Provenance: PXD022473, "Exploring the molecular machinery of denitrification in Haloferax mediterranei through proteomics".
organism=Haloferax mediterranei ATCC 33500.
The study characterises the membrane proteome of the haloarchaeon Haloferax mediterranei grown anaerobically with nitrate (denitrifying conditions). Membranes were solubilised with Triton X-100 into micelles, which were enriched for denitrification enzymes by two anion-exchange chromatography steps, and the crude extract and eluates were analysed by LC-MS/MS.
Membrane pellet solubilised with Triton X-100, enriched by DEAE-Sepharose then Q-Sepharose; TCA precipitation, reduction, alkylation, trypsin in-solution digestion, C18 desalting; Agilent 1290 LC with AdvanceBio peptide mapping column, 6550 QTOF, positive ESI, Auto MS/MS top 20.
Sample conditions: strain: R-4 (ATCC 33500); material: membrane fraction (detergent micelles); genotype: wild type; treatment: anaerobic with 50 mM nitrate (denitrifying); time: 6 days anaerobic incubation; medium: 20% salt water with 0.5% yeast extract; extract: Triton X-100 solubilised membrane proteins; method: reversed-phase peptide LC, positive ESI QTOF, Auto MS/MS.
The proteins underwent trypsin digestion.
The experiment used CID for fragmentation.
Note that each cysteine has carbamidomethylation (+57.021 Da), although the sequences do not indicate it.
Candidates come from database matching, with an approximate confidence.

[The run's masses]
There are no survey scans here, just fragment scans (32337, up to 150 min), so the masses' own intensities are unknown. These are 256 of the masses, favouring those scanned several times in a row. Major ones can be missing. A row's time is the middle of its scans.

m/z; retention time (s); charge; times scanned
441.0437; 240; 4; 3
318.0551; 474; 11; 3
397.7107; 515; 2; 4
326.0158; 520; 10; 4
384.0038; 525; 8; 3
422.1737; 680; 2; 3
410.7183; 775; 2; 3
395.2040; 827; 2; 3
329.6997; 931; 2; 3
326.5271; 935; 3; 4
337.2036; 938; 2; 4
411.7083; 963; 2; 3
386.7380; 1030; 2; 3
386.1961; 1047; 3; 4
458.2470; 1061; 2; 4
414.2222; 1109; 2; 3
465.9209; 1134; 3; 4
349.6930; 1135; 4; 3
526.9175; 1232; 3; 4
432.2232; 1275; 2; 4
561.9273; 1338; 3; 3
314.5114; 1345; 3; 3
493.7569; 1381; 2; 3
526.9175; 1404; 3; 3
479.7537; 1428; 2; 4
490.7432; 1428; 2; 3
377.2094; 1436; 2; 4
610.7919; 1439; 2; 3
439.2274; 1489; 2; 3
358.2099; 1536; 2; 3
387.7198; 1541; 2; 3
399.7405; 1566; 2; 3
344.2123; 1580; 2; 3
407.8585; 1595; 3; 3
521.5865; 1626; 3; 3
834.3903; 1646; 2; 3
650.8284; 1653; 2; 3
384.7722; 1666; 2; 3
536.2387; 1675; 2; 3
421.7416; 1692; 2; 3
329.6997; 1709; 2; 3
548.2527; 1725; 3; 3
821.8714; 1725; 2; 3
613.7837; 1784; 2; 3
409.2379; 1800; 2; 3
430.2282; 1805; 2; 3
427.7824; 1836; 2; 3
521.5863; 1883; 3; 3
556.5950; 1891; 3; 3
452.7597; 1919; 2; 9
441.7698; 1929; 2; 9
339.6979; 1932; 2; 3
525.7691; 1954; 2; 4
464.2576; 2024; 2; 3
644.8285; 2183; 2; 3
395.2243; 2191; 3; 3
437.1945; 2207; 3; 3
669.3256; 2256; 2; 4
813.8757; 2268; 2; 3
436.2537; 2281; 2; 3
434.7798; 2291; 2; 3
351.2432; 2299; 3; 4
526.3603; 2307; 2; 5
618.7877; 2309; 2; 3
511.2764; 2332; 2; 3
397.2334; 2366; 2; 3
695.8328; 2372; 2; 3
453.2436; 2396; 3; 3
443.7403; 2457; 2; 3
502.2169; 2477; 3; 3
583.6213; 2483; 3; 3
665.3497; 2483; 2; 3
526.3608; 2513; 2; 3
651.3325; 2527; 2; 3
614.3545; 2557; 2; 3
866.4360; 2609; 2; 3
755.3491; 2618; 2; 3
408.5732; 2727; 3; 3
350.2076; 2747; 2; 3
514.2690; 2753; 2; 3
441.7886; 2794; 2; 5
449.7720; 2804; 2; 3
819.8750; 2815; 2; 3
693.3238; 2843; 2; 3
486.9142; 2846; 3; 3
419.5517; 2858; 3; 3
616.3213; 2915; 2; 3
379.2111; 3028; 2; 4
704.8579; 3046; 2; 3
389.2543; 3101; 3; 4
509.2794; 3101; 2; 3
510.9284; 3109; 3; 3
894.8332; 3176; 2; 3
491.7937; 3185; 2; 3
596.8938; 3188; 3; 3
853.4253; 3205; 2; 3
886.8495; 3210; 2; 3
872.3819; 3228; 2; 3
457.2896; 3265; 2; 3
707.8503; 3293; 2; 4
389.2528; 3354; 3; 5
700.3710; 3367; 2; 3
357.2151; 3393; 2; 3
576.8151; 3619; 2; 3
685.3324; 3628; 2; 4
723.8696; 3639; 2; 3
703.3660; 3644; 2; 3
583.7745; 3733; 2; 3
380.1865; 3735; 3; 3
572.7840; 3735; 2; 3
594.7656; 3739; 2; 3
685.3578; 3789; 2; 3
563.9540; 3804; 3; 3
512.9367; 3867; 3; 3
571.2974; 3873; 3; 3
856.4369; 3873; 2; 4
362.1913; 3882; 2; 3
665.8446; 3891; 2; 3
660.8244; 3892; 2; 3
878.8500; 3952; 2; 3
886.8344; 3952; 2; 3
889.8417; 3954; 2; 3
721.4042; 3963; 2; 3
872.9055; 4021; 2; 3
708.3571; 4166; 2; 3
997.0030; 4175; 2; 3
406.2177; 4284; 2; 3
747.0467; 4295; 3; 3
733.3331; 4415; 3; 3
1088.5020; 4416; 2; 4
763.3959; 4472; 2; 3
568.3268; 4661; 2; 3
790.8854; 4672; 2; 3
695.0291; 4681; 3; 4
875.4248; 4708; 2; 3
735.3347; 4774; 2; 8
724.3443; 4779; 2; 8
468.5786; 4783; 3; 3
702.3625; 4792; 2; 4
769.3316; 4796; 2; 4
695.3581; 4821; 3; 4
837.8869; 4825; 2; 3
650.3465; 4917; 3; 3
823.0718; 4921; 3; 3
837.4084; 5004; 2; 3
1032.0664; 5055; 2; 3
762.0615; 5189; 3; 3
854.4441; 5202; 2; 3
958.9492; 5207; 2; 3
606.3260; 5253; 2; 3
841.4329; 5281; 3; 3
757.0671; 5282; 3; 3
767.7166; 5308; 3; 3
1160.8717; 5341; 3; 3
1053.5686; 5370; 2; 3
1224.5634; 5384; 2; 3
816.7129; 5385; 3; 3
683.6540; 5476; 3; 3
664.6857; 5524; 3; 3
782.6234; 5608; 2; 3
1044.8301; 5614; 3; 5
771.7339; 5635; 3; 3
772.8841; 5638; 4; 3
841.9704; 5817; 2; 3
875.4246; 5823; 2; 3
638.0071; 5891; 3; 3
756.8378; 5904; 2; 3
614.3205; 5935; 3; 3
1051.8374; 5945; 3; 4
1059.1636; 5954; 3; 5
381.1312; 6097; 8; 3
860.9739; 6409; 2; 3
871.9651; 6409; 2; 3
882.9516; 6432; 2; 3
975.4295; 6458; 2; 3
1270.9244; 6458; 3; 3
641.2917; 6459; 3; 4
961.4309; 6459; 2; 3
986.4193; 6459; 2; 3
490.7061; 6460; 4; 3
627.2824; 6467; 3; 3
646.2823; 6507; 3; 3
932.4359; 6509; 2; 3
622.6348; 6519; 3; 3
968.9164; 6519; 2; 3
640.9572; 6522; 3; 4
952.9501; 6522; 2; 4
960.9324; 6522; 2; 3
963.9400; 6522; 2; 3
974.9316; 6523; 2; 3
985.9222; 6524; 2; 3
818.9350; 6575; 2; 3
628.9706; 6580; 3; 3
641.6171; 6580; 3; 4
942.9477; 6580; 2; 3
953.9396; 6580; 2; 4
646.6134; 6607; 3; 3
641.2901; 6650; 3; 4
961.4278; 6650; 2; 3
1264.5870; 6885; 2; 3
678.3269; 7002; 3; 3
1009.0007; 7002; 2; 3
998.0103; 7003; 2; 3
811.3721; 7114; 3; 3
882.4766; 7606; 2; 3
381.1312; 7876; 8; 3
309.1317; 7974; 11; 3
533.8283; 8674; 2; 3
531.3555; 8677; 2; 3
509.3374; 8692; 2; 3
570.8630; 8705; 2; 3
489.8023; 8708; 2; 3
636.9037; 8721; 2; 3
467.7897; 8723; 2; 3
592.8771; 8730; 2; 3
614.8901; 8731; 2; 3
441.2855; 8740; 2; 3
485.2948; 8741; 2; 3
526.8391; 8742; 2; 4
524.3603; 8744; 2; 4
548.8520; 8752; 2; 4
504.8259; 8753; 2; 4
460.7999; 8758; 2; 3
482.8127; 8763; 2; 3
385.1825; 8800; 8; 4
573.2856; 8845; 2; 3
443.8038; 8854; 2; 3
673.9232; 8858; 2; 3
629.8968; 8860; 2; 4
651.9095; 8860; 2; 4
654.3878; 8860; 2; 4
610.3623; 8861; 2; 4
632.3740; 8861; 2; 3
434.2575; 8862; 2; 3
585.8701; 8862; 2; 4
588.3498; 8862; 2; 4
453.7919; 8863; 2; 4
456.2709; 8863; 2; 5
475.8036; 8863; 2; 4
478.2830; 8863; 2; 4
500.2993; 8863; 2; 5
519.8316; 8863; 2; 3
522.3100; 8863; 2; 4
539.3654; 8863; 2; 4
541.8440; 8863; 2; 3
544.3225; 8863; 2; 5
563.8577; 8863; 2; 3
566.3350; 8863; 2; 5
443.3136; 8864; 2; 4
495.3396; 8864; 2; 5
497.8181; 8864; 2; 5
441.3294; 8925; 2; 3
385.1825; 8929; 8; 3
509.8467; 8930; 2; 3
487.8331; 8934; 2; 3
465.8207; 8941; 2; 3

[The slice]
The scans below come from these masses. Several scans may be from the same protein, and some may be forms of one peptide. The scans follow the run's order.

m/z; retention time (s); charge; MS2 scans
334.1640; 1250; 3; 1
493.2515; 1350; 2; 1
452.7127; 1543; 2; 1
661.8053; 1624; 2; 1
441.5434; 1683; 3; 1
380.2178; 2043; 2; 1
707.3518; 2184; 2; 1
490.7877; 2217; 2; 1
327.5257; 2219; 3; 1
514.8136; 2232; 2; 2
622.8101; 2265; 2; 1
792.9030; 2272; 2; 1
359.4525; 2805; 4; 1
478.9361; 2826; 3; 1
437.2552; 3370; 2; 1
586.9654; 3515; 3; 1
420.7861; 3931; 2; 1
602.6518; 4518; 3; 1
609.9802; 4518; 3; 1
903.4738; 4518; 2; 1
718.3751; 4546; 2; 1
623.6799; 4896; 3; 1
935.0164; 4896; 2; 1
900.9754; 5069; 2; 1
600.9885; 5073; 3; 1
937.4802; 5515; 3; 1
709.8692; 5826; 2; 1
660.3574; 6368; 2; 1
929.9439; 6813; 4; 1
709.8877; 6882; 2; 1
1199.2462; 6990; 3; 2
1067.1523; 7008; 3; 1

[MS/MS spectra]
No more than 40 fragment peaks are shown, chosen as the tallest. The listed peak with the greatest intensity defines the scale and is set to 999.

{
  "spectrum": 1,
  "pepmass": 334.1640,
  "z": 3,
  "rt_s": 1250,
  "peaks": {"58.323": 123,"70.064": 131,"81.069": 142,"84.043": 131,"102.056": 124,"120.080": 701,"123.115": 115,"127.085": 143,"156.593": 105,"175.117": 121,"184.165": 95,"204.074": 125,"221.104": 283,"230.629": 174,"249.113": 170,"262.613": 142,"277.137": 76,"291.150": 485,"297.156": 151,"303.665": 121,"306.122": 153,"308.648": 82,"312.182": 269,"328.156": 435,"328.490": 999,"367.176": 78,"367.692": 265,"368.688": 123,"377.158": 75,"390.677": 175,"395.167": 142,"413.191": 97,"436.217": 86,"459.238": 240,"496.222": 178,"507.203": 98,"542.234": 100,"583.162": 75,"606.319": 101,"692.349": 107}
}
Peptide call: EHGAFFHR (99%)
Interpreted peaks: y1 = 175.117 | y2 = 312.182 | y2(2+) = 156.593 | y3 = 459.238 | y4 = 606.319 | y4(2+) = 303.665 | y6(2+) = 367.692 | y7(2+) = 436.217 | y7(3+) = 291.150 | b4 = 395.167 | b5 = 542.234 | b3-18 = 306.122 | b4-18 = 377.158 | b5-18(2+) = 262.613 | a1 = 102.056 | a4 = 367.176 | p-18(3+) = 328.156 | p-17(3+) = 328.490 | int HGAF = 413.191 | imm. E-18 = 84.043 | imm. F = 120.080

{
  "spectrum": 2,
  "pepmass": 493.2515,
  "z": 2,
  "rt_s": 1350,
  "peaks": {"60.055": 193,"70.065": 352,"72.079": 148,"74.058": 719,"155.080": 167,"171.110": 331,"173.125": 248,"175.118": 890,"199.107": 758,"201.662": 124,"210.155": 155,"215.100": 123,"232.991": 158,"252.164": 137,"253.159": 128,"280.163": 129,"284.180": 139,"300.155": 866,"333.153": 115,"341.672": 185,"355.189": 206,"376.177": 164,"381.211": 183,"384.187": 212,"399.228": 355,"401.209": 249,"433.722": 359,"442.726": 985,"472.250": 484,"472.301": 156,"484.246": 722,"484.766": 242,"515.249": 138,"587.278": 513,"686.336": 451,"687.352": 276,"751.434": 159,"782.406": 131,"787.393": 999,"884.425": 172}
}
Peptide call: TPTVDAPER (99%)
Interpreted peaks: y1 = 175.118 | y3 = 401.209 | y4 = 472.250 | y5 = 587.278 | y7 = 787.393 | y8(2+) = 442.726 | b2 = 199.107 | b3 = 300.155 | y3-17 = 384.187 | y8-18(2+) = 433.722 | b4-18 = 381.211 | a2 = 171.110 | p-18(2+) = 484.246 | int VD = 215.100 | imm. P = 70.065 | imm. V = 72.079

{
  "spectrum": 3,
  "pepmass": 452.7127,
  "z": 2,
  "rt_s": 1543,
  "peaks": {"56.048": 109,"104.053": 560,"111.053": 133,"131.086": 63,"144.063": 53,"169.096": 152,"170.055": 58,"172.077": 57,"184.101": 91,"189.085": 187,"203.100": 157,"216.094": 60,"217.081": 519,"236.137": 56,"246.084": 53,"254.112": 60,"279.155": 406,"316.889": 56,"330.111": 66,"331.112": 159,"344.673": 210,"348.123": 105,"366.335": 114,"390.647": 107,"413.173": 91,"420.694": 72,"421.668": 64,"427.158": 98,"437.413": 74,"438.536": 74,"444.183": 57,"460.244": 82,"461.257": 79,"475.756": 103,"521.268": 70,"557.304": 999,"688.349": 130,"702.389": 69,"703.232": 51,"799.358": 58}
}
Peptide call: DTMPAVDR (90%)
Interpreted peaks: y4 = 460.244 | y5 = 557.304 | y5(2+) = 279.155 | y6 = 688.349 | y6(2+) = 344.673 | b2 = 217.081 | b3 = 348.123 | b3-18 = 330.111 | b4-18 = 427.158 | a2 = 189.085 | int PA = 169.096 | imm. M = 104.053

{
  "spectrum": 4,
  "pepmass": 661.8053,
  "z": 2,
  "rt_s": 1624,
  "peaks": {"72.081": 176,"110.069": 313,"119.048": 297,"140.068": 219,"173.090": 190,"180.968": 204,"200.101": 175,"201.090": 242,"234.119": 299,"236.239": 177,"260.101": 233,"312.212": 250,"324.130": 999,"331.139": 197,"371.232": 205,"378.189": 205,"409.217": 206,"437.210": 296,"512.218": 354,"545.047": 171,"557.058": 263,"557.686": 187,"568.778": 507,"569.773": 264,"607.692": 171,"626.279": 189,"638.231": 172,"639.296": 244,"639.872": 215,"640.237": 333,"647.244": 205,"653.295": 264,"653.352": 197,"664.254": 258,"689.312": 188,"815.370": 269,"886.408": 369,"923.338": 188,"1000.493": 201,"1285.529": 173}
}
Peptide call: ADHLAQYGYER (90%)
Interpreted peaks: y6 = 815.370 | y7 = 886.408 | y9(2+) = 568.778 | y10(2+) = 626.279 | b3 = 324.130 | b4 = 437.210 | a4 = 409.217 | p-17(2+) = 653.295 | imm. H = 110.069

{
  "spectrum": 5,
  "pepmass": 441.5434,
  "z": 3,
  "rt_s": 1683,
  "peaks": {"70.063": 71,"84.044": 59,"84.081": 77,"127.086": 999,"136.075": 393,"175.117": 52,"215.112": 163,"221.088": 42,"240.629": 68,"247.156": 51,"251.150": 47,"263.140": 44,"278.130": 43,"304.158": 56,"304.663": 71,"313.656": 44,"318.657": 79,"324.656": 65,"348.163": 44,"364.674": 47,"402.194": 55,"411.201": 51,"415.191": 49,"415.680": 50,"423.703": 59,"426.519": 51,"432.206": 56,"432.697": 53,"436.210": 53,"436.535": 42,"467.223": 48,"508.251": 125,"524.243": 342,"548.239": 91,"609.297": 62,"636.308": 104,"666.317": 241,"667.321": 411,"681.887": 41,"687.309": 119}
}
Peptide call: ADHLAQYGYER (99%)
Interpreted peaks: y1 = 175.117 | y2 = 304.158 | y3 = 467.223 | y4 = 524.243 | y5 = 687.309 | b5 = 508.251 | b6 = 636.308 | b6(2+) = 318.657 | imm. E-18 = 84.044 | imm. Y = 136.075

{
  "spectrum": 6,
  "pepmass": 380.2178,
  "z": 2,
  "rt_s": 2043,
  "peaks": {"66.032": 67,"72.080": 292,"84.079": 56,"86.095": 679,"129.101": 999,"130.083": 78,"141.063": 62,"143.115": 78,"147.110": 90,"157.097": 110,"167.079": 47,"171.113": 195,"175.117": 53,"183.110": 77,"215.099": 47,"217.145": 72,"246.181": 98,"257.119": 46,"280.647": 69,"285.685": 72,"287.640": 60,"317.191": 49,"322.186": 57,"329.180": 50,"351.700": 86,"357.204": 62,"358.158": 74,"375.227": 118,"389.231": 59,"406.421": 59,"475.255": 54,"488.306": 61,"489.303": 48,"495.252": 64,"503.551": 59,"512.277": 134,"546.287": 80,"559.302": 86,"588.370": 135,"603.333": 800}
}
Peptide call: GVDLEVK (98%)
Interpreted peaks: y2 = 246.181 | y3 = 375.227 | y4 = 488.306 | y5 = 603.333 | y6(2+) = 351.700 | b2 = 157.097 | a2 = 129.101 | int DLE = 358.158 | imm. V = 72.080 | imm. K-17 = 84.079 | imm. L/I = 86.095

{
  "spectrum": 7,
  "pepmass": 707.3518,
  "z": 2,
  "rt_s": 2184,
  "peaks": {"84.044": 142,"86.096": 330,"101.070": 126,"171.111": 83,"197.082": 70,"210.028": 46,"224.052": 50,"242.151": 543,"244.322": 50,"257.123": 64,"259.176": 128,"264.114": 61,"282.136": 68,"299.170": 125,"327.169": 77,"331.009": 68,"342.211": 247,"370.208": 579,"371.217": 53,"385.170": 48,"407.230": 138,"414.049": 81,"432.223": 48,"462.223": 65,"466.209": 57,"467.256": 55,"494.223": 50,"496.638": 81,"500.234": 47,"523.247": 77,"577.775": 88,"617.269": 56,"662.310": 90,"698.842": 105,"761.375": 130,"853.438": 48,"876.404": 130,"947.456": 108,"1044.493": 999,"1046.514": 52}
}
Peptide call: AGLQPADVTEQER (99%)
Interpreted peaks: y3 = 432.223 | y5 = 662.310 | y6 = 761.375 | y7 = 876.404 | y8 = 947.456 | y9 = 1044.493 | b3 = 242.151 | b4 = 370.208 | b5 = 467.256 | b9 = 853.438 | y10-18(2+) = 577.775 | a2 = 101.070 | a4 = 342.211 | p-17(2+) = 698.842 | int GL = 171.111 | int GLQ = 299.170 | imm. E-18 = 84.044 | imm. L/I = 86.096

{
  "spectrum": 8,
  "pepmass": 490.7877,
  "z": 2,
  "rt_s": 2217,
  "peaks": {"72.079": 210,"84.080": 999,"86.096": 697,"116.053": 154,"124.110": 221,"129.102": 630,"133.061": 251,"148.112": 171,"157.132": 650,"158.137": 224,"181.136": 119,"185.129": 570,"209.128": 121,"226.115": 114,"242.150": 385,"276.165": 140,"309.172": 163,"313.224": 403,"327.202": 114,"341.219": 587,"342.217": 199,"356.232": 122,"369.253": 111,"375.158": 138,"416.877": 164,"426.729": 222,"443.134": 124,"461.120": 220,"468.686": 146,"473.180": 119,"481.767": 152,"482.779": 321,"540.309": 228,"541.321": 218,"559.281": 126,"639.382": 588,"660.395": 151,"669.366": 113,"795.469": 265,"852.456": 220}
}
Peptide call: KPYNALFK (60%); alternatively none of these (40%)
Interpreted peaks: y7 = 852.456 | y7(2+) = 426.729 | y1-18 = 129.102 | b2-17 = 209.128 | b6-18 = 669.366 | p-18(2+) = 481.767 | imm. K-17 = 84.080 | imm. L/I = 86.096
Likely co-fragmented peptide: LAGVVGAAPPK [z=2] - b2 = 185.129 | b3 = 242.150 | b4 = 341.219 | b8 = 639.382 | y9 = 795.469

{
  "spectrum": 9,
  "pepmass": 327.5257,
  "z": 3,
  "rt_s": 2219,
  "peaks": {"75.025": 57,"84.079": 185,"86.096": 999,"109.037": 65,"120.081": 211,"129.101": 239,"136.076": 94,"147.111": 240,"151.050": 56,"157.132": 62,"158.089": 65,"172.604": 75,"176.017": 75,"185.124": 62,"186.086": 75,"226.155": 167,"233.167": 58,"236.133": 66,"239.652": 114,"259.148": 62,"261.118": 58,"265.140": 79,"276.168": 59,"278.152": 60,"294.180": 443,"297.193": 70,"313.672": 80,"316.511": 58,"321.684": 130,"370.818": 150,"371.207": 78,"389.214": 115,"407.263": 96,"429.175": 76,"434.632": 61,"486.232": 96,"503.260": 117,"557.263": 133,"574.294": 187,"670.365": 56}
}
Peptide call: KPYNALFK (99%)
Interpreted peaks: y1 = 147.111 | y2 = 294.180 | y3 = 407.263 | y4(2+) = 239.652 | b2 = 226.155 | b3 = 389.214 | b4 = 503.260 | b5 = 574.294 | y1-18 = 129.101 | y2-18 = 276.168 | b3-18 = 371.207 | b4-17 = 486.232 | b5-17 = 557.263 | b6-17 = 670.365 | int NA = 186.086 | imm. K-17 = 84.079 | imm. L/I = 86.096 | imm. F = 120.081 | imm. Y = 136.076

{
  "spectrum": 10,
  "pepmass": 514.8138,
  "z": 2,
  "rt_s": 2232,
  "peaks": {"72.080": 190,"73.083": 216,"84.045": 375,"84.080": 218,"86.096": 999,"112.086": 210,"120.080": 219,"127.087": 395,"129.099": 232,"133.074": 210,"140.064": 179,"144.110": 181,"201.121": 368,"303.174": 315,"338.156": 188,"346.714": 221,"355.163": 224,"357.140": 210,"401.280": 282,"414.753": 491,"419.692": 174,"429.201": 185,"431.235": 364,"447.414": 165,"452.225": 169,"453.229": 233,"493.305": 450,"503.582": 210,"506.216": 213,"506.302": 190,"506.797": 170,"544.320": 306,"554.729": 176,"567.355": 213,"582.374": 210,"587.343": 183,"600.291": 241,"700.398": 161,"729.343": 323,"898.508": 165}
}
Peptide call: ISK[Carbamyl]LLQQR (65%); alternatively none of these (35%)
Interpreted peaks: y2 = 303.174 | y3 = 431.235 | y4 = 544.320 | y6(2+) = 414.753 | b2 = 201.121 | y7-17 = 898.508 | p-17(2+) = 506.302 | imm. Q-17 = 84.045 | imm. L/I = 86.096 | imm. R-17 = 112.086

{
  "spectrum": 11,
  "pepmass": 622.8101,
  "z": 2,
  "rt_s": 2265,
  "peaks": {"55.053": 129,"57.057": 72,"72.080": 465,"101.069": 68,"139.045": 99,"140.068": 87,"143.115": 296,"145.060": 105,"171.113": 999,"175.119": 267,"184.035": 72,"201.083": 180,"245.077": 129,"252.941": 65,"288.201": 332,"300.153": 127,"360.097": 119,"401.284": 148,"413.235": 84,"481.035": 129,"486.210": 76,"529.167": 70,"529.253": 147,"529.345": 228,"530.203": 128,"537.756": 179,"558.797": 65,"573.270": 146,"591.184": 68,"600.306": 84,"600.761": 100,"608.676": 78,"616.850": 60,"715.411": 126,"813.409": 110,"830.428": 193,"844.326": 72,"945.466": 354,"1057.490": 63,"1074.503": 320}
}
Peptide call: VAEDDGEQILR (99%)
Interpreted peaks: y1 = 175.119 | y2 = 288.201 | y3 = 401.284 | y4 = 529.345 | y6 = 715.411 | y7 = 830.428 | y8 = 945.466 | y9 = 1074.503 | y9(2+) = 537.756 | y10(2+) = 573.270 | b2 = 171.113 | b3 = 300.153 | b5 = 530.203 | b8 = 844.326 | y7-17 = 813.409 | y9-17 = 1057.490 | y9-17(2+) = 529.253 | a2 = 143.115 | int ED = 245.077 | imm. V = 72.080

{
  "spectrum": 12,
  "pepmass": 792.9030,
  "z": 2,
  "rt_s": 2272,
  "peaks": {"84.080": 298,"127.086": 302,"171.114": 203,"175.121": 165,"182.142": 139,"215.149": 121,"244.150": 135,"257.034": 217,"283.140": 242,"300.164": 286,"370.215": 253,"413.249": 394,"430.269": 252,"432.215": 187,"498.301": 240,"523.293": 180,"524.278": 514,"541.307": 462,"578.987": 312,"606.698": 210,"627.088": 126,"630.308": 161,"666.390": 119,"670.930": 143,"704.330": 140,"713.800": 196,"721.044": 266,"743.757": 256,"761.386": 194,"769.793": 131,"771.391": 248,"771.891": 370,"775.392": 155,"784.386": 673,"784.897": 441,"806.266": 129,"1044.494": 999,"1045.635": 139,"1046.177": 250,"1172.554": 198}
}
Peptide call: K[Carbamyl]AGLQPADVTEQER (35%); alternatively none of these (65%)
Interpreted peaks: y1 = 175.121 | y3 = 432.215 | y6 = 761.386 | y9 = 1044.494 | y10 = 1172.554 | b3 = 300.164 | b4 = 413.249 | b5 = 541.307 | b3-17 = 283.140 | b5-18 = 523.293 | b5-17 = 524.278 | a2 = 215.149 | p-17(2+) = 784.386 | int GL = 171.114

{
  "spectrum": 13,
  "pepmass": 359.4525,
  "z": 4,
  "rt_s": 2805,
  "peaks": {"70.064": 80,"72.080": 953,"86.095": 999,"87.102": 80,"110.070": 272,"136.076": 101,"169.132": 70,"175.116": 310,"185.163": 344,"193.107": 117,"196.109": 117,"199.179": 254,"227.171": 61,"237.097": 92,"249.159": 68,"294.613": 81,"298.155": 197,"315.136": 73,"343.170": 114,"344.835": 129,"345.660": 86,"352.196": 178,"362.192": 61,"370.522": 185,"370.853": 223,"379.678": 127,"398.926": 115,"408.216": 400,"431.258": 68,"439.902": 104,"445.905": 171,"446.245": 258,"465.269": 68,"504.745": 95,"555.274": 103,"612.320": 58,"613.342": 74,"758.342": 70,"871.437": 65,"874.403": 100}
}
Peptide call: VILTHLYPHADR (99%)
Interpreted peaks: y1 = 175.116 | y5(2+) = 298.155 | y6 = 758.342 | y6(2+) = 379.678 | y7 = 871.437 | y8(2+) = 504.745 | y9(2+) = 555.274 | y9(3+) = 370.522 | y10(3+) = 408.216 | y11(3+) = 445.905 | y3-18 = 343.170 | a2 = 185.163 | int LTH = 352.196 | imm. P = 70.064 | imm. V = 72.080 | imm. L/I = 86.095 | imm. H = 110.070 | imm. Y = 136.076 | y9(3+) M+1 = 370.853

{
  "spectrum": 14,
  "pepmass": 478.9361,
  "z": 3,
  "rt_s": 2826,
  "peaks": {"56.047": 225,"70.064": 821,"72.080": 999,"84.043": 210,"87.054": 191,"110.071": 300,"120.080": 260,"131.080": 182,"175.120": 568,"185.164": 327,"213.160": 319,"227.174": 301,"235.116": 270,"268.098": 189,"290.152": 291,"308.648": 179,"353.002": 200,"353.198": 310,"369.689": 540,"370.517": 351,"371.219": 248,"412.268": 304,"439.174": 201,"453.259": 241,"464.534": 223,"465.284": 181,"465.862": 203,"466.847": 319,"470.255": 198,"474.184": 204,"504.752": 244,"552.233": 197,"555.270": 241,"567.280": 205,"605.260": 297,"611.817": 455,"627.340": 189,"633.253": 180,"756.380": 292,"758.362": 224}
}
The same neutral mass as scan 13, in a different charge state and at about the same time. Shared peaks include that scan's y1, y8(2+) and y9(2+).
Peptide call: VILTHLYPHADR (90%)
Interpreted peaks: y1 = 175.120 | y6 = 758.362 | y8(2+) = 504.752 | y9(2+) = 555.270 | y10(2+) = 611.817 | b2 = 213.160 | a2 = 185.164 | int ILTH = 465.284 | imm. P = 70.064 | imm. V = 72.080 | imm. H = 110.071

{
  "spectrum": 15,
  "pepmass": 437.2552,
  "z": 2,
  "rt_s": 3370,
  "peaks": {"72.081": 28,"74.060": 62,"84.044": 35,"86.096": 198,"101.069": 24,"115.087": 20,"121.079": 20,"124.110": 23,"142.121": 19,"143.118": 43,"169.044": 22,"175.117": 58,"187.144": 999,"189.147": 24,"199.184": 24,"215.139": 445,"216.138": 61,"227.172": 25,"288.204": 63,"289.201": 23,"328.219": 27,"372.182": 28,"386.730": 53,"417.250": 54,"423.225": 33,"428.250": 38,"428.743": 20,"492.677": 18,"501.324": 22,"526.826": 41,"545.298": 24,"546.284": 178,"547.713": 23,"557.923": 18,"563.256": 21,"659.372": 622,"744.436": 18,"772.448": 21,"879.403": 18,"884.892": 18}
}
Peptide call: TLLEELR (99%)
Interpreted peaks: y1 = 175.117 | y2 = 288.204 | y3 = 417.250 | y4 = 546.284 | y5 = 659.372 | y6 = 772.448 | y6(2+) = 386.730 | b2 = 215.139 | b3 = 328.219 | a1 = 74.060 | a2 = 187.144 | p-18(2+) = 428.250 | p-17(2+) = 428.743 | int LL = 227.172 | imm. E-18 = 84.044 | imm. L/I = 86.096

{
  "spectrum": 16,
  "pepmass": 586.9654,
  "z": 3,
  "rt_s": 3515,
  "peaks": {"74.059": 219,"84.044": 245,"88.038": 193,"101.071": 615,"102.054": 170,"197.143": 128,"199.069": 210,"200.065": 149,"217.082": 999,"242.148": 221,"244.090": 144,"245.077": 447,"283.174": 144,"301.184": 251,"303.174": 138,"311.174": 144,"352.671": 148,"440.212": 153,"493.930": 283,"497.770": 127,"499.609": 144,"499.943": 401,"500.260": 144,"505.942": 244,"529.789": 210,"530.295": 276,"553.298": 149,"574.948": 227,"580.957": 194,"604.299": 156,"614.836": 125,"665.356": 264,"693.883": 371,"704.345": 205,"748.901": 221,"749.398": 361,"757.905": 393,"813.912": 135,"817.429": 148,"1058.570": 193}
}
Peptide call: DEQGTGILQITHYQR (99%)
Interpreted peaks: y2 = 303.174 | y5 = 704.345 | y5(2+) = 352.671 | y6 = 817.429 | y8 = 1058.570 | y8(2+) = 529.789 | y10(2+) = 614.836 | y11(2+) = 665.356 | y12(2+) = 693.883 | y13(2+) = 757.905 | b2 = 245.077 | y13-18(2+) = 748.901 | y13-17(2+) = 749.398 | y14-17(2+) = 813.912 | a1 = 88.038 | a2 = 217.082 | p-18(3+) = 580.957 | int LQ = 242.148 | imm. T = 74.059 | imm. E-18 = 84.044 | imm. Q = 101.071 | imm. E = 102.054 | y8(2+) M+1 = 530.295

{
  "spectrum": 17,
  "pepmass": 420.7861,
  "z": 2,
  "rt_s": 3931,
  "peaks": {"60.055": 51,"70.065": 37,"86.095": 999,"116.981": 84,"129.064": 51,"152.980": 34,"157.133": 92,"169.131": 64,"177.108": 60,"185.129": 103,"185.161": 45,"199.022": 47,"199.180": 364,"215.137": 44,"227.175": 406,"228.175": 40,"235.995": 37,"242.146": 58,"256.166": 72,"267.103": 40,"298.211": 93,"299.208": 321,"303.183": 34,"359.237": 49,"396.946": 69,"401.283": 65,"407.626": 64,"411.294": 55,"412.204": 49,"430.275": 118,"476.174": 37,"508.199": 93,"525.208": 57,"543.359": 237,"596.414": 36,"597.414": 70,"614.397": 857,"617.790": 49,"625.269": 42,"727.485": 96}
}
Peptide call: ILALALAR (99%)
Interpreted peaks: y3 = 359.237 | y4 = 430.275 | y5 = 543.359 | y6 = 614.397 | y7 = 727.485 | b2 = 227.175 | b3 = 298.211 | b4 = 411.294 | a2 = 199.180 | int LA-28 = 157.133 | int LA = 185.129 | int ALA = 256.166 | imm. L/I = 86.095

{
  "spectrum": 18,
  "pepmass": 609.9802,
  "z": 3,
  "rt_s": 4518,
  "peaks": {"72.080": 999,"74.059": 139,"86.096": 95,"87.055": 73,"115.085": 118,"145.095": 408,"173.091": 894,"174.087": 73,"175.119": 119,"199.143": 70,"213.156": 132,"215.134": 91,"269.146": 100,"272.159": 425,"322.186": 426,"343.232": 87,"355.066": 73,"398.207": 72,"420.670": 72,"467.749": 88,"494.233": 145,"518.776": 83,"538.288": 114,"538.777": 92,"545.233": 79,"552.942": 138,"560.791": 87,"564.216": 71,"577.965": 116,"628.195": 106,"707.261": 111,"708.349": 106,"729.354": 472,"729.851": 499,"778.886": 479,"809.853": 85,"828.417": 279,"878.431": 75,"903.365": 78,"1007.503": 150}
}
Peptide call: not identified

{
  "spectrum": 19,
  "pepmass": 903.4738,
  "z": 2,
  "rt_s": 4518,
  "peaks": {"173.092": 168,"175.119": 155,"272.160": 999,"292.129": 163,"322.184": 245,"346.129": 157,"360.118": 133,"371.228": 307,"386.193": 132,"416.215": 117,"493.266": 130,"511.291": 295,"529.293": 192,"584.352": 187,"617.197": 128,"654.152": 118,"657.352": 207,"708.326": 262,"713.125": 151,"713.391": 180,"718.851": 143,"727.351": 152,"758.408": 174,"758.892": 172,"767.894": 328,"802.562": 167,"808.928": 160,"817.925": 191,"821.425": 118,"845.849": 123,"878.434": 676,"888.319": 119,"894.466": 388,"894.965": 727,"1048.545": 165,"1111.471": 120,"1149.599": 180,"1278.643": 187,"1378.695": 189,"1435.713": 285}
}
Peptide call: TAVVGTQTGIGLVDGDFR (99%)
Interpreted peaks: y1 = 175.119 | y2 = 322.184 | y6 = 708.326 | y7 = 821.425 | y8 = 878.434 | y10 = 1048.545 | y11 = 1149.599 | y13 = 1378.695 | y14 = 1435.713 | y15(2+) = 767.894 | b2 = 173.092 | b3 = 272.160 | b4 = 371.228 | b6 = 529.293 | b7 = 657.352 | b8 = 758.408 | y15-18(2+) = 758.892 | y16-17(2+) = 808.928 | b6-18 = 511.291 | p-18(2+) = 894.466 | p-17(2+) = 894.965

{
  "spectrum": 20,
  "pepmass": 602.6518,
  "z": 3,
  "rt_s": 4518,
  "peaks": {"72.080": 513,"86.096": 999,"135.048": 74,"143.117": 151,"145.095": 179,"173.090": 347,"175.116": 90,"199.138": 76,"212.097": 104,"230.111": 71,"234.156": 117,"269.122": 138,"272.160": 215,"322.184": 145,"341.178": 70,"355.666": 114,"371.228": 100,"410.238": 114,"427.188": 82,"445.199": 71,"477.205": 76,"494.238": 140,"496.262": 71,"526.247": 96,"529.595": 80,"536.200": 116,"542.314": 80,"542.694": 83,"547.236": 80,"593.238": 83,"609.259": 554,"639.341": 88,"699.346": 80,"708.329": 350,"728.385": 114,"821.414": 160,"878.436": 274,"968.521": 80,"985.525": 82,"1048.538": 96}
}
Same neutral mass as scan 19, at another charge and at about the same time. The peaks in common include scan 19's b3, b4, y1, y2, y6, y7, y8 and y10.
Peptide call: TAVVGTQTGIGLVDGDFR (99%)
Interpreted peaks: y1 = 175.116 | y2 = 322.184 | y4 = 494.238 | y5 = 609.259 | y6 = 708.329 | y7 = 821.414 | y8 = 878.436 | y9(2+) = 496.262 | y10 = 1048.538 | b2 = 173.090 | b3 = 272.160 | b4 = 371.228 | b11 = 985.525 | y4-17 = 477.205 | b5-18 = 410.238 | b7-18 = 639.341 | a2 = 145.095 | int TQ = 230.111 | imm. V = 72.080 | imm. L/I = 86.096

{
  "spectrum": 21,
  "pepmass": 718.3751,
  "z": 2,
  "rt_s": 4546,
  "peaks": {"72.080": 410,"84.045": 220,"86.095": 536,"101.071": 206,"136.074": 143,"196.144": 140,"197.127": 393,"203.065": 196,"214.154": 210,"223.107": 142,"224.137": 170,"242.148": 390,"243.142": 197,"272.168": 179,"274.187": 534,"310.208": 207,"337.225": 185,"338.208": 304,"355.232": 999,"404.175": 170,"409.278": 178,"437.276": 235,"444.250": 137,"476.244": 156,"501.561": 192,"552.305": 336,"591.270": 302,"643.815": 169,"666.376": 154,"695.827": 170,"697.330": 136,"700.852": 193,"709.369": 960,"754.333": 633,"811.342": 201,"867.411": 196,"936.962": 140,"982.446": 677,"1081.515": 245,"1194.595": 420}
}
Peptide call: QLLVDLYDSDVR (99%)
Interpreted peaks: y2 = 274.187 | y4 = 476.244 | y5 = 591.270 | y6 = 754.333 | y7 = 867.411 | y8 = 982.446 | y9 = 1081.515 | y10 = 1194.595 | b2 = 242.148 | b3 = 355.232 | b2-18 = 224.137 | b3-18 = 337.225 | b3-17 = 338.208 | b4-17 = 437.276 | b5-17 = 552.305 | a1 = 101.071 | a2 = 214.154 | p-18(2+) = 709.369 | int DS = 203.065 | imm. V = 72.080 | imm. Q-17 = 84.045 | imm. L/I = 86.095 | imm. Y = 136.074

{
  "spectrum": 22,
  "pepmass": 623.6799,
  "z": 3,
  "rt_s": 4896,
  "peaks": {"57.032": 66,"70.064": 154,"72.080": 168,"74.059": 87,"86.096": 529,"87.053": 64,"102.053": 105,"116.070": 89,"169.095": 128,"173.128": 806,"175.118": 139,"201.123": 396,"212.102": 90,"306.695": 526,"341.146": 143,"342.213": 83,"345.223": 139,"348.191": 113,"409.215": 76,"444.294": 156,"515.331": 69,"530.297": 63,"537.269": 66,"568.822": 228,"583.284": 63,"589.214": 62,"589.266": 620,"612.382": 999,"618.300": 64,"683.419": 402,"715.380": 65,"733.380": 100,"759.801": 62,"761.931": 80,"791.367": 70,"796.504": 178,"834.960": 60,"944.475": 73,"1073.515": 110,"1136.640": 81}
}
Peptide call: TVFSLGQPNEIAPAVAVR (99%)
Interpreted peaks: y1 = 175.118 | y3 = 345.223 | y4 = 444.294 | y5 = 515.331 | y6 = 612.382 | y6(2+) = 306.695 | y7 = 683.419 | y7(2+) = 342.213 | y8 = 796.504 | y11 = 1136.640 | y11(2+) = 568.822 | y16(2+) = 834.960 | b2 = 201.123 | b3 = 348.191 | b7 = 733.380 | b9 = 944.475 | b10 = 1073.515 | b5-18 = 530.297 | b7-18 = 715.380 | a1 = 74.059 | a2 = 173.128 | int AP = 169.095 | int PN = 212.102 | int PNE = 341.146 | imm. P = 70.064 | imm. V = 72.080 | imm. L/I = 86.096

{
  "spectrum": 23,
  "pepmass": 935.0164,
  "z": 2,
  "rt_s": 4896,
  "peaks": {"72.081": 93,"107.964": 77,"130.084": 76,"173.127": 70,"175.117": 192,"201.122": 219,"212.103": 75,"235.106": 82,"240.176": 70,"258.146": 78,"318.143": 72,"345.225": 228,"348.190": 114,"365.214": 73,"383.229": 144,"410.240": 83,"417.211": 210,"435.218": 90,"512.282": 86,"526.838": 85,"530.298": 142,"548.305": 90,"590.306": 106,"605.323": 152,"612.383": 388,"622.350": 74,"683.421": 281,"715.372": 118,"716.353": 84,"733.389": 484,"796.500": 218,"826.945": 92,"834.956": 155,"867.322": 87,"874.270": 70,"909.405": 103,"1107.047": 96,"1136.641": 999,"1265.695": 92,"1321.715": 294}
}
Same neutral mass as scan 22, at another charge and at about the same time. The peaks in common include that scan's b7, y1, y3, y6, y7, y8, y11 and y16(2+).
Peptide call: TVFSLGQPNEIAPAVAVR (99%)
Interpreted peaks: y1 = 175.117 | y3 = 345.225 | y6 = 612.383 | y7 = 683.421 | y8 = 796.500 | y11 = 1136.641 | y13 = 1321.715 | y16(2+) = 834.956 | b2 = 201.122 | b3 = 348.190 | b4 = 435.218 | b5 = 548.305 | b6 = 605.323 | b7 = 733.389 | b4-18 = 417.211 | b5-18 = 530.298 | b7-18 = 715.372 | b7-17 = 716.353 | a2 = 173.127 | int PN = 212.103 | int FS = 235.106 | int SLG = 258.146 | imm. V = 72.081

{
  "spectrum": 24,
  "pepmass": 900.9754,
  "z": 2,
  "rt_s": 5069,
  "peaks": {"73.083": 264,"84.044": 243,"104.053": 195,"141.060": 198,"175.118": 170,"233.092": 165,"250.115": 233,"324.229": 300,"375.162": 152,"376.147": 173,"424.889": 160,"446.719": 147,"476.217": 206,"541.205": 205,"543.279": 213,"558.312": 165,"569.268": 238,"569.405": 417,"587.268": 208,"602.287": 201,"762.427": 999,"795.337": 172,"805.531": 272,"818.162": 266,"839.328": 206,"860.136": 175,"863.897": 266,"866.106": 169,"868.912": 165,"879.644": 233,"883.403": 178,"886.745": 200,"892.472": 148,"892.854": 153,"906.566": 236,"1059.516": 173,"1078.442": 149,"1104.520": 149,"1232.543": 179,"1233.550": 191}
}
Peptide call: NYPYDELTHVPLIVK (90%)
Interpreted peaks: y5 = 569.405 | y7 = 805.531 | y8 = 906.566 | y13(2+) = 762.427 | b3 = 375.162 | b10 = 1232.543 | a2 = 250.115 | p-17(2+) = 892.472 | int PLI = 324.229 | int PYD = 376.147 | imm. E-18 = 84.044 | b10 M+1 = 1233.550

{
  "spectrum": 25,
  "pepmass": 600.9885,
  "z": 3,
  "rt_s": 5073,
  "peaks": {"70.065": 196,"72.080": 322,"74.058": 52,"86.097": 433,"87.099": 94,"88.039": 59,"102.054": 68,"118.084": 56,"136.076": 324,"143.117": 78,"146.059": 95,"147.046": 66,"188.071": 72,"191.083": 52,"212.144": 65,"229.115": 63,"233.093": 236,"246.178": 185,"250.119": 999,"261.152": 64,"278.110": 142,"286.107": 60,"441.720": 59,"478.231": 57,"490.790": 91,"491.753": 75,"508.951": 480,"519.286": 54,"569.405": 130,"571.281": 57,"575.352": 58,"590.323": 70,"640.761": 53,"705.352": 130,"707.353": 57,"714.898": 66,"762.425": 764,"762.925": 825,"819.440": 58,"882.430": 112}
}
Peptide call: NYPYDELTHVPLIVK (60%); alternatively none of these (40%)
Interpreted peaks: y2 = 246.178 | y5 = 569.405 | y13(2+) = 762.425 | b2 = 278.110 | a2 = 250.119 | imm. P = 70.065 | imm. V = 72.080 | imm. L/I = 86.097 | imm. D = 88.039 | imm. E = 102.054 | imm. Y = 136.076 | imm. L/I M+1 = 87.099 | y13(2+) M+1 = 762.925
Likely co-fragmented peptide: ARPDALEEVLDAATTAR [z=3] - y5 = 519.286 | y6 = 590.323 | y7 = 705.352 | b8 = 882.430

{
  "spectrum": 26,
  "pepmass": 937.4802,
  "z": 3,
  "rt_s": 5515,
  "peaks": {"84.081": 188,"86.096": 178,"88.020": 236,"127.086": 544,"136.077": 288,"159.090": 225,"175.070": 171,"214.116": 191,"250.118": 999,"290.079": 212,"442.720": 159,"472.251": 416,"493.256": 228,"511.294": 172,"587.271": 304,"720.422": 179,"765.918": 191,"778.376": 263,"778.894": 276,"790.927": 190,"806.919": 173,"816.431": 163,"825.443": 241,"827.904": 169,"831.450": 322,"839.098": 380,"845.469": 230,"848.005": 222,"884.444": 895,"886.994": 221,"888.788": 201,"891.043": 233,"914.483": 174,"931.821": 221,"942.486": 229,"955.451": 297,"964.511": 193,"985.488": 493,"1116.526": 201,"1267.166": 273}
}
Peptide call: NYPYDELTHVPLIVK[Carbamyl]TPTVDAPER (30%); alternatively none of these (70%)
Interpreted peaks: y4 = 472.251 | y5 = 587.271 | y8 = 884.444 | y8(2+) = 442.720 | y9 = 985.488 | y9(2+) = 493.256 | y22(2+) = 1267.166 | a2 = 250.118 | p-17(3+) = 931.821 | imm. L/I = 86.096 | imm. Y = 136.077

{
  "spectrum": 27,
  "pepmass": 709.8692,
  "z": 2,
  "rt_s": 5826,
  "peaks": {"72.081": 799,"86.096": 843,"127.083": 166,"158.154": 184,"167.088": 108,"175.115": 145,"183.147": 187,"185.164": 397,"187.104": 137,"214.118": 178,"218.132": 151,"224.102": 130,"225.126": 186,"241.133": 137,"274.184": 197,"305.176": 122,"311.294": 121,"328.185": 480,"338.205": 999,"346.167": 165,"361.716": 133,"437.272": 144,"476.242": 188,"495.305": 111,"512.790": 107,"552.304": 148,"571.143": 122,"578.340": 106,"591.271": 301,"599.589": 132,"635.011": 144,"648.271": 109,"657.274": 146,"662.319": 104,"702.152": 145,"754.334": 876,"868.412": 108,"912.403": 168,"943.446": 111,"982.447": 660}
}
Relative to scan 21, the neutral mass is about 17.01 Da lighter. Recurring here: scan 21's y2, y4, y5, y6 and y8.
Peptide call: [Gln->pyro-Glu]-QLLVDLYDSDVR (90%)
Interpreted peaks: y1 = 175.115 | y2 = 274.184 | y4 = 476.242 | y5 = 591.271 | y6 = 754.334 | y8 = 982.447 | b2 = 225.126 | b3 = 338.205 | b4 = 437.272 | b5 = 552.304 | int LVD = 328.185 | imm. V = 72.081 | imm. L/I = 86.096

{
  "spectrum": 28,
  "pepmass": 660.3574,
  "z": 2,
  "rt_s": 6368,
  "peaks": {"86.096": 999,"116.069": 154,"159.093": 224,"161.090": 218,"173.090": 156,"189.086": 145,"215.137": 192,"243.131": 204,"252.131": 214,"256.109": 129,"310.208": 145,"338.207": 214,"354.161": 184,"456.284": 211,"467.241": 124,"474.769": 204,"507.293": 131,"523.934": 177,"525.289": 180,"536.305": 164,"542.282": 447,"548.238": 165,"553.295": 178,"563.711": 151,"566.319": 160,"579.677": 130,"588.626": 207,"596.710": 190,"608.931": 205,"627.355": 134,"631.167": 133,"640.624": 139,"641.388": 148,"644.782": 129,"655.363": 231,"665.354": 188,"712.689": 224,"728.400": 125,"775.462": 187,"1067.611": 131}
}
Peptide call: ELLDLAPTITSF (60%); alternatively none of these (40%)
Interpreted peaks: y3 = 354.161 | y4 = 467.241 | y6 = 665.354 | b2 = 243.131 | b6 = 655.363 | b10 = 1067.611 | b3-18 = 338.207 | b5-18 = 566.319 | a2 = 215.137 | imm. L/I = 86.096

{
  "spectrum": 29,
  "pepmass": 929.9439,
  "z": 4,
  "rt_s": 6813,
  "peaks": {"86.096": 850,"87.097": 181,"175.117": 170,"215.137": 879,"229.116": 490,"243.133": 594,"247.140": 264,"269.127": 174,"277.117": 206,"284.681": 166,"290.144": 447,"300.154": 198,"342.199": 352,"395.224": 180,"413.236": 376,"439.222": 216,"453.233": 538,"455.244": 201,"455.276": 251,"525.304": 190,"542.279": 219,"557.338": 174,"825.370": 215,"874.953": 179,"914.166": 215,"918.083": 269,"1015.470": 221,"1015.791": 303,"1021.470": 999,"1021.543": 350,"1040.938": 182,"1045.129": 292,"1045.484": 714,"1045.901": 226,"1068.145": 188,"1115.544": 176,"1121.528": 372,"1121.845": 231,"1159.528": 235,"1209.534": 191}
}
Peptide call: ELLDLAPTITSFHLSDSIDPEFEGTHLFEGDDR (60%); alternatively none of these (40%)
Interpreted peaks: y1 = 175.117 | y2 = 290.144 | y27(3+) = 1021.470 | b2 = 243.133 | b4-18 = 453.233 | a2 = 215.137 | int DLA = 300.154 | imm. L/I = 86.096

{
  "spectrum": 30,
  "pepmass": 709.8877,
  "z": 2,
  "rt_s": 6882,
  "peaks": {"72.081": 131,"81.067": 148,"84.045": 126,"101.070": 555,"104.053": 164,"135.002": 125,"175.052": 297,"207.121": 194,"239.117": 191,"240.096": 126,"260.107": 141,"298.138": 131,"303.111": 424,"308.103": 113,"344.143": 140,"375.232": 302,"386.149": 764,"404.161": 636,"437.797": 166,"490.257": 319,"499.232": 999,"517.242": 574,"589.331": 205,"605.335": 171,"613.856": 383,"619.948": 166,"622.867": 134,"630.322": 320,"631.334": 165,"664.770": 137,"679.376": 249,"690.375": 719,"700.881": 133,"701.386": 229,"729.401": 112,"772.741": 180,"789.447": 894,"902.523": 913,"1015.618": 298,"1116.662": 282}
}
Peptide call: [Carbamyl]-MQTLLVTVDSLR (90%)
Interpreted peaks: y3 = 375.232 | y4 = 490.257 | y5 = 589.331 | y6 = 690.375 | y7 = 789.447 | y8 = 902.523 | y9 = 1015.618 | y10 = 1116.662 | y11(2+) = 622.867 | b1 = 175.052 | b2 = 303.111 | b3 = 404.161 | b4 = 517.242 | b5 = 630.322 | b6 = 729.401 | y11-18(2+) = 613.856 | b3-18 = 386.149 | b4-18 = 499.232 | p-18(2+) = 700.881 | p-17(2+) = 701.386 | imm. V = 72.081 | imm. Q-17 = 84.045 | imm. Q = 101.070 | imm. M = 104.053

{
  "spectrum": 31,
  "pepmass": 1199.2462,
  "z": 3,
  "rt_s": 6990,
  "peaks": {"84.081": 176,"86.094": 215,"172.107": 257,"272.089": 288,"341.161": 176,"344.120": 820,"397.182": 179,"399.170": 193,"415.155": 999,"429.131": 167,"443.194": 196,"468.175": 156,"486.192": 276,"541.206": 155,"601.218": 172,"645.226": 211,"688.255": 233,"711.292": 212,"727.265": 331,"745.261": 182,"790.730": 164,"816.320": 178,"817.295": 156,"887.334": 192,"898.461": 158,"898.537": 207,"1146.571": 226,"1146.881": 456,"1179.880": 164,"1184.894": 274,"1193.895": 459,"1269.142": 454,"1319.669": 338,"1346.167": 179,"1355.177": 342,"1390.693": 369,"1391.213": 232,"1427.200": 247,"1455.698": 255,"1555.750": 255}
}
Peptide call: no reliable match

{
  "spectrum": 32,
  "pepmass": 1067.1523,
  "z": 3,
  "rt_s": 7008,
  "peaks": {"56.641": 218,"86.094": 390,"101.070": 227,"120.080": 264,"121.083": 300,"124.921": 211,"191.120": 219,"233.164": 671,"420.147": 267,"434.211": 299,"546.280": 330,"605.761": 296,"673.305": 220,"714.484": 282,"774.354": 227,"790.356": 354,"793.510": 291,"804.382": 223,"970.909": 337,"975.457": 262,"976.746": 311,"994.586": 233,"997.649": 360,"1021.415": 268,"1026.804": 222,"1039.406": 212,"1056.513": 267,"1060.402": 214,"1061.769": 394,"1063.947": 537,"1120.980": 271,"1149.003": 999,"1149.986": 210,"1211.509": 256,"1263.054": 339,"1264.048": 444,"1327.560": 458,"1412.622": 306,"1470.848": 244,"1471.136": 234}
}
Peptide call: LFDGLEDLGLWDECNVLFSSDHGEEFR (90%)
Interpreted peaks: y6 = 774.354 | y10(2+) = 605.761 | y16(2+) = 970.909 | y17(2+) = 1063.947 | y19(2+) = 1149.003 | y21(2+) = 1263.054 | y22(2+) = 1327.560 | y24(2+) = 1412.622 | b7 = 790.356 | a2 = 233.164 | imm. L/I = 86.094 | imm. F = 120.080

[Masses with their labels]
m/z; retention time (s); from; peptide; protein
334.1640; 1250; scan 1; EHGAFFHR; yidJ
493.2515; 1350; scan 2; TPTVDAPER; yidJ
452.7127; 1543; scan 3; DTMPAVDR; yidJ
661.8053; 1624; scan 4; ADHLAQYGYER; yidJ
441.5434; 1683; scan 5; ADHLAQYGYER; yidJ
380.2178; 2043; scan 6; GVDLEVK; abc31A
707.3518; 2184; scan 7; AGLQPADVTEQER; yidJ
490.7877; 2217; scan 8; KPYNALFK (uncertain); yidJ, if the peptide is right
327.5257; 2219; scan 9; KPYNALFK; yidJ
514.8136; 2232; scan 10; ISK[Carbamyl]LLQQR (uncertain); yidJ, if the peptide is right
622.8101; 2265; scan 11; VAEDDGEQILR; abc31A
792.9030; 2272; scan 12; K[Carbamyl]AGLQPADVTEQER (only a guess); yidJ, if the peptide is right
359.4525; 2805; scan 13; VILTHLYPHADR; elaC
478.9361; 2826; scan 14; VILTHLYPHADR; elaC
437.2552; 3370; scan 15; TLLEELR; yidJ
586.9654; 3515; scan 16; DEQGTGILQITHYQR; abc31A
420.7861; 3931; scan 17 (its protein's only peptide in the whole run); ILALALAR; MFS transporter (I3R496) (rests on one peptide)
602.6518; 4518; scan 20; TAVVGTQTGIGLVDGDFR; yidJ
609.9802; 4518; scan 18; unknown; -
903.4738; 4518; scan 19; TAVVGTQTGIGLVDGDFR; yidJ
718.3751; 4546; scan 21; QLLVDLYDSDVR; yidJ
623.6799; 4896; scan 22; TVFSLGQPNEIAPAVAVR; yidJ
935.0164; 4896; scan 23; TVFSLGQPNEIAPAVAVR; yidJ
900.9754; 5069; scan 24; NYPYDELTHVPLIVK; yidJ
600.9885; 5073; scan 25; NYPYDELTHVPLIVK (uncertain); yidJ, if the peptide is right
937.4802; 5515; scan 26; NYPYDELTHVPLIVK[Carbamyl]TPTVDAPER (only a guess); yidJ, if the peptide is right
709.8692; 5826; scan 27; [Gln->pyro-Glu]-QLLVDLYDSDVR; yidJ
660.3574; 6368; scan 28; ELLDLAPTITSF (uncertain); yidJ, if the peptide is right
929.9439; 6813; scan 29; ELLDLAPTITSFHLSDSIDPEFEGTHLFEGDDR (uncertain); yidJ, if the peptide is right
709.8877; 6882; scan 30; [Carbamyl]-MQTLLVTVDSLR; yidJ
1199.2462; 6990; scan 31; unknown; -
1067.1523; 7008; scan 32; LFDGLEDLGLWDECNVLFSSDHGEEFR; yidJ

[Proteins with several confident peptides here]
- Scans 1, 2, 3, 4, 5, 7, 9, 15, 19, 20, 21, 22, 23, 24, 27, 30 and 32: 13 peptides of Sulfatase (yidJ, I3R1T9). These scans cover residues 1-31, 85-102, 123-129, 157-164, 234-258, 267-325 and 364-381 of its 458 residues. Scans 8, 10, 12, 25, 26, 28 and 29 may belong here too.
- Scans 6, 11 and 16: 3 peptides of ABC transporter ATP-binding protein (abc31A, I3R2T9). These scans cover residues 13-30 and 241-255 of its 301 residues.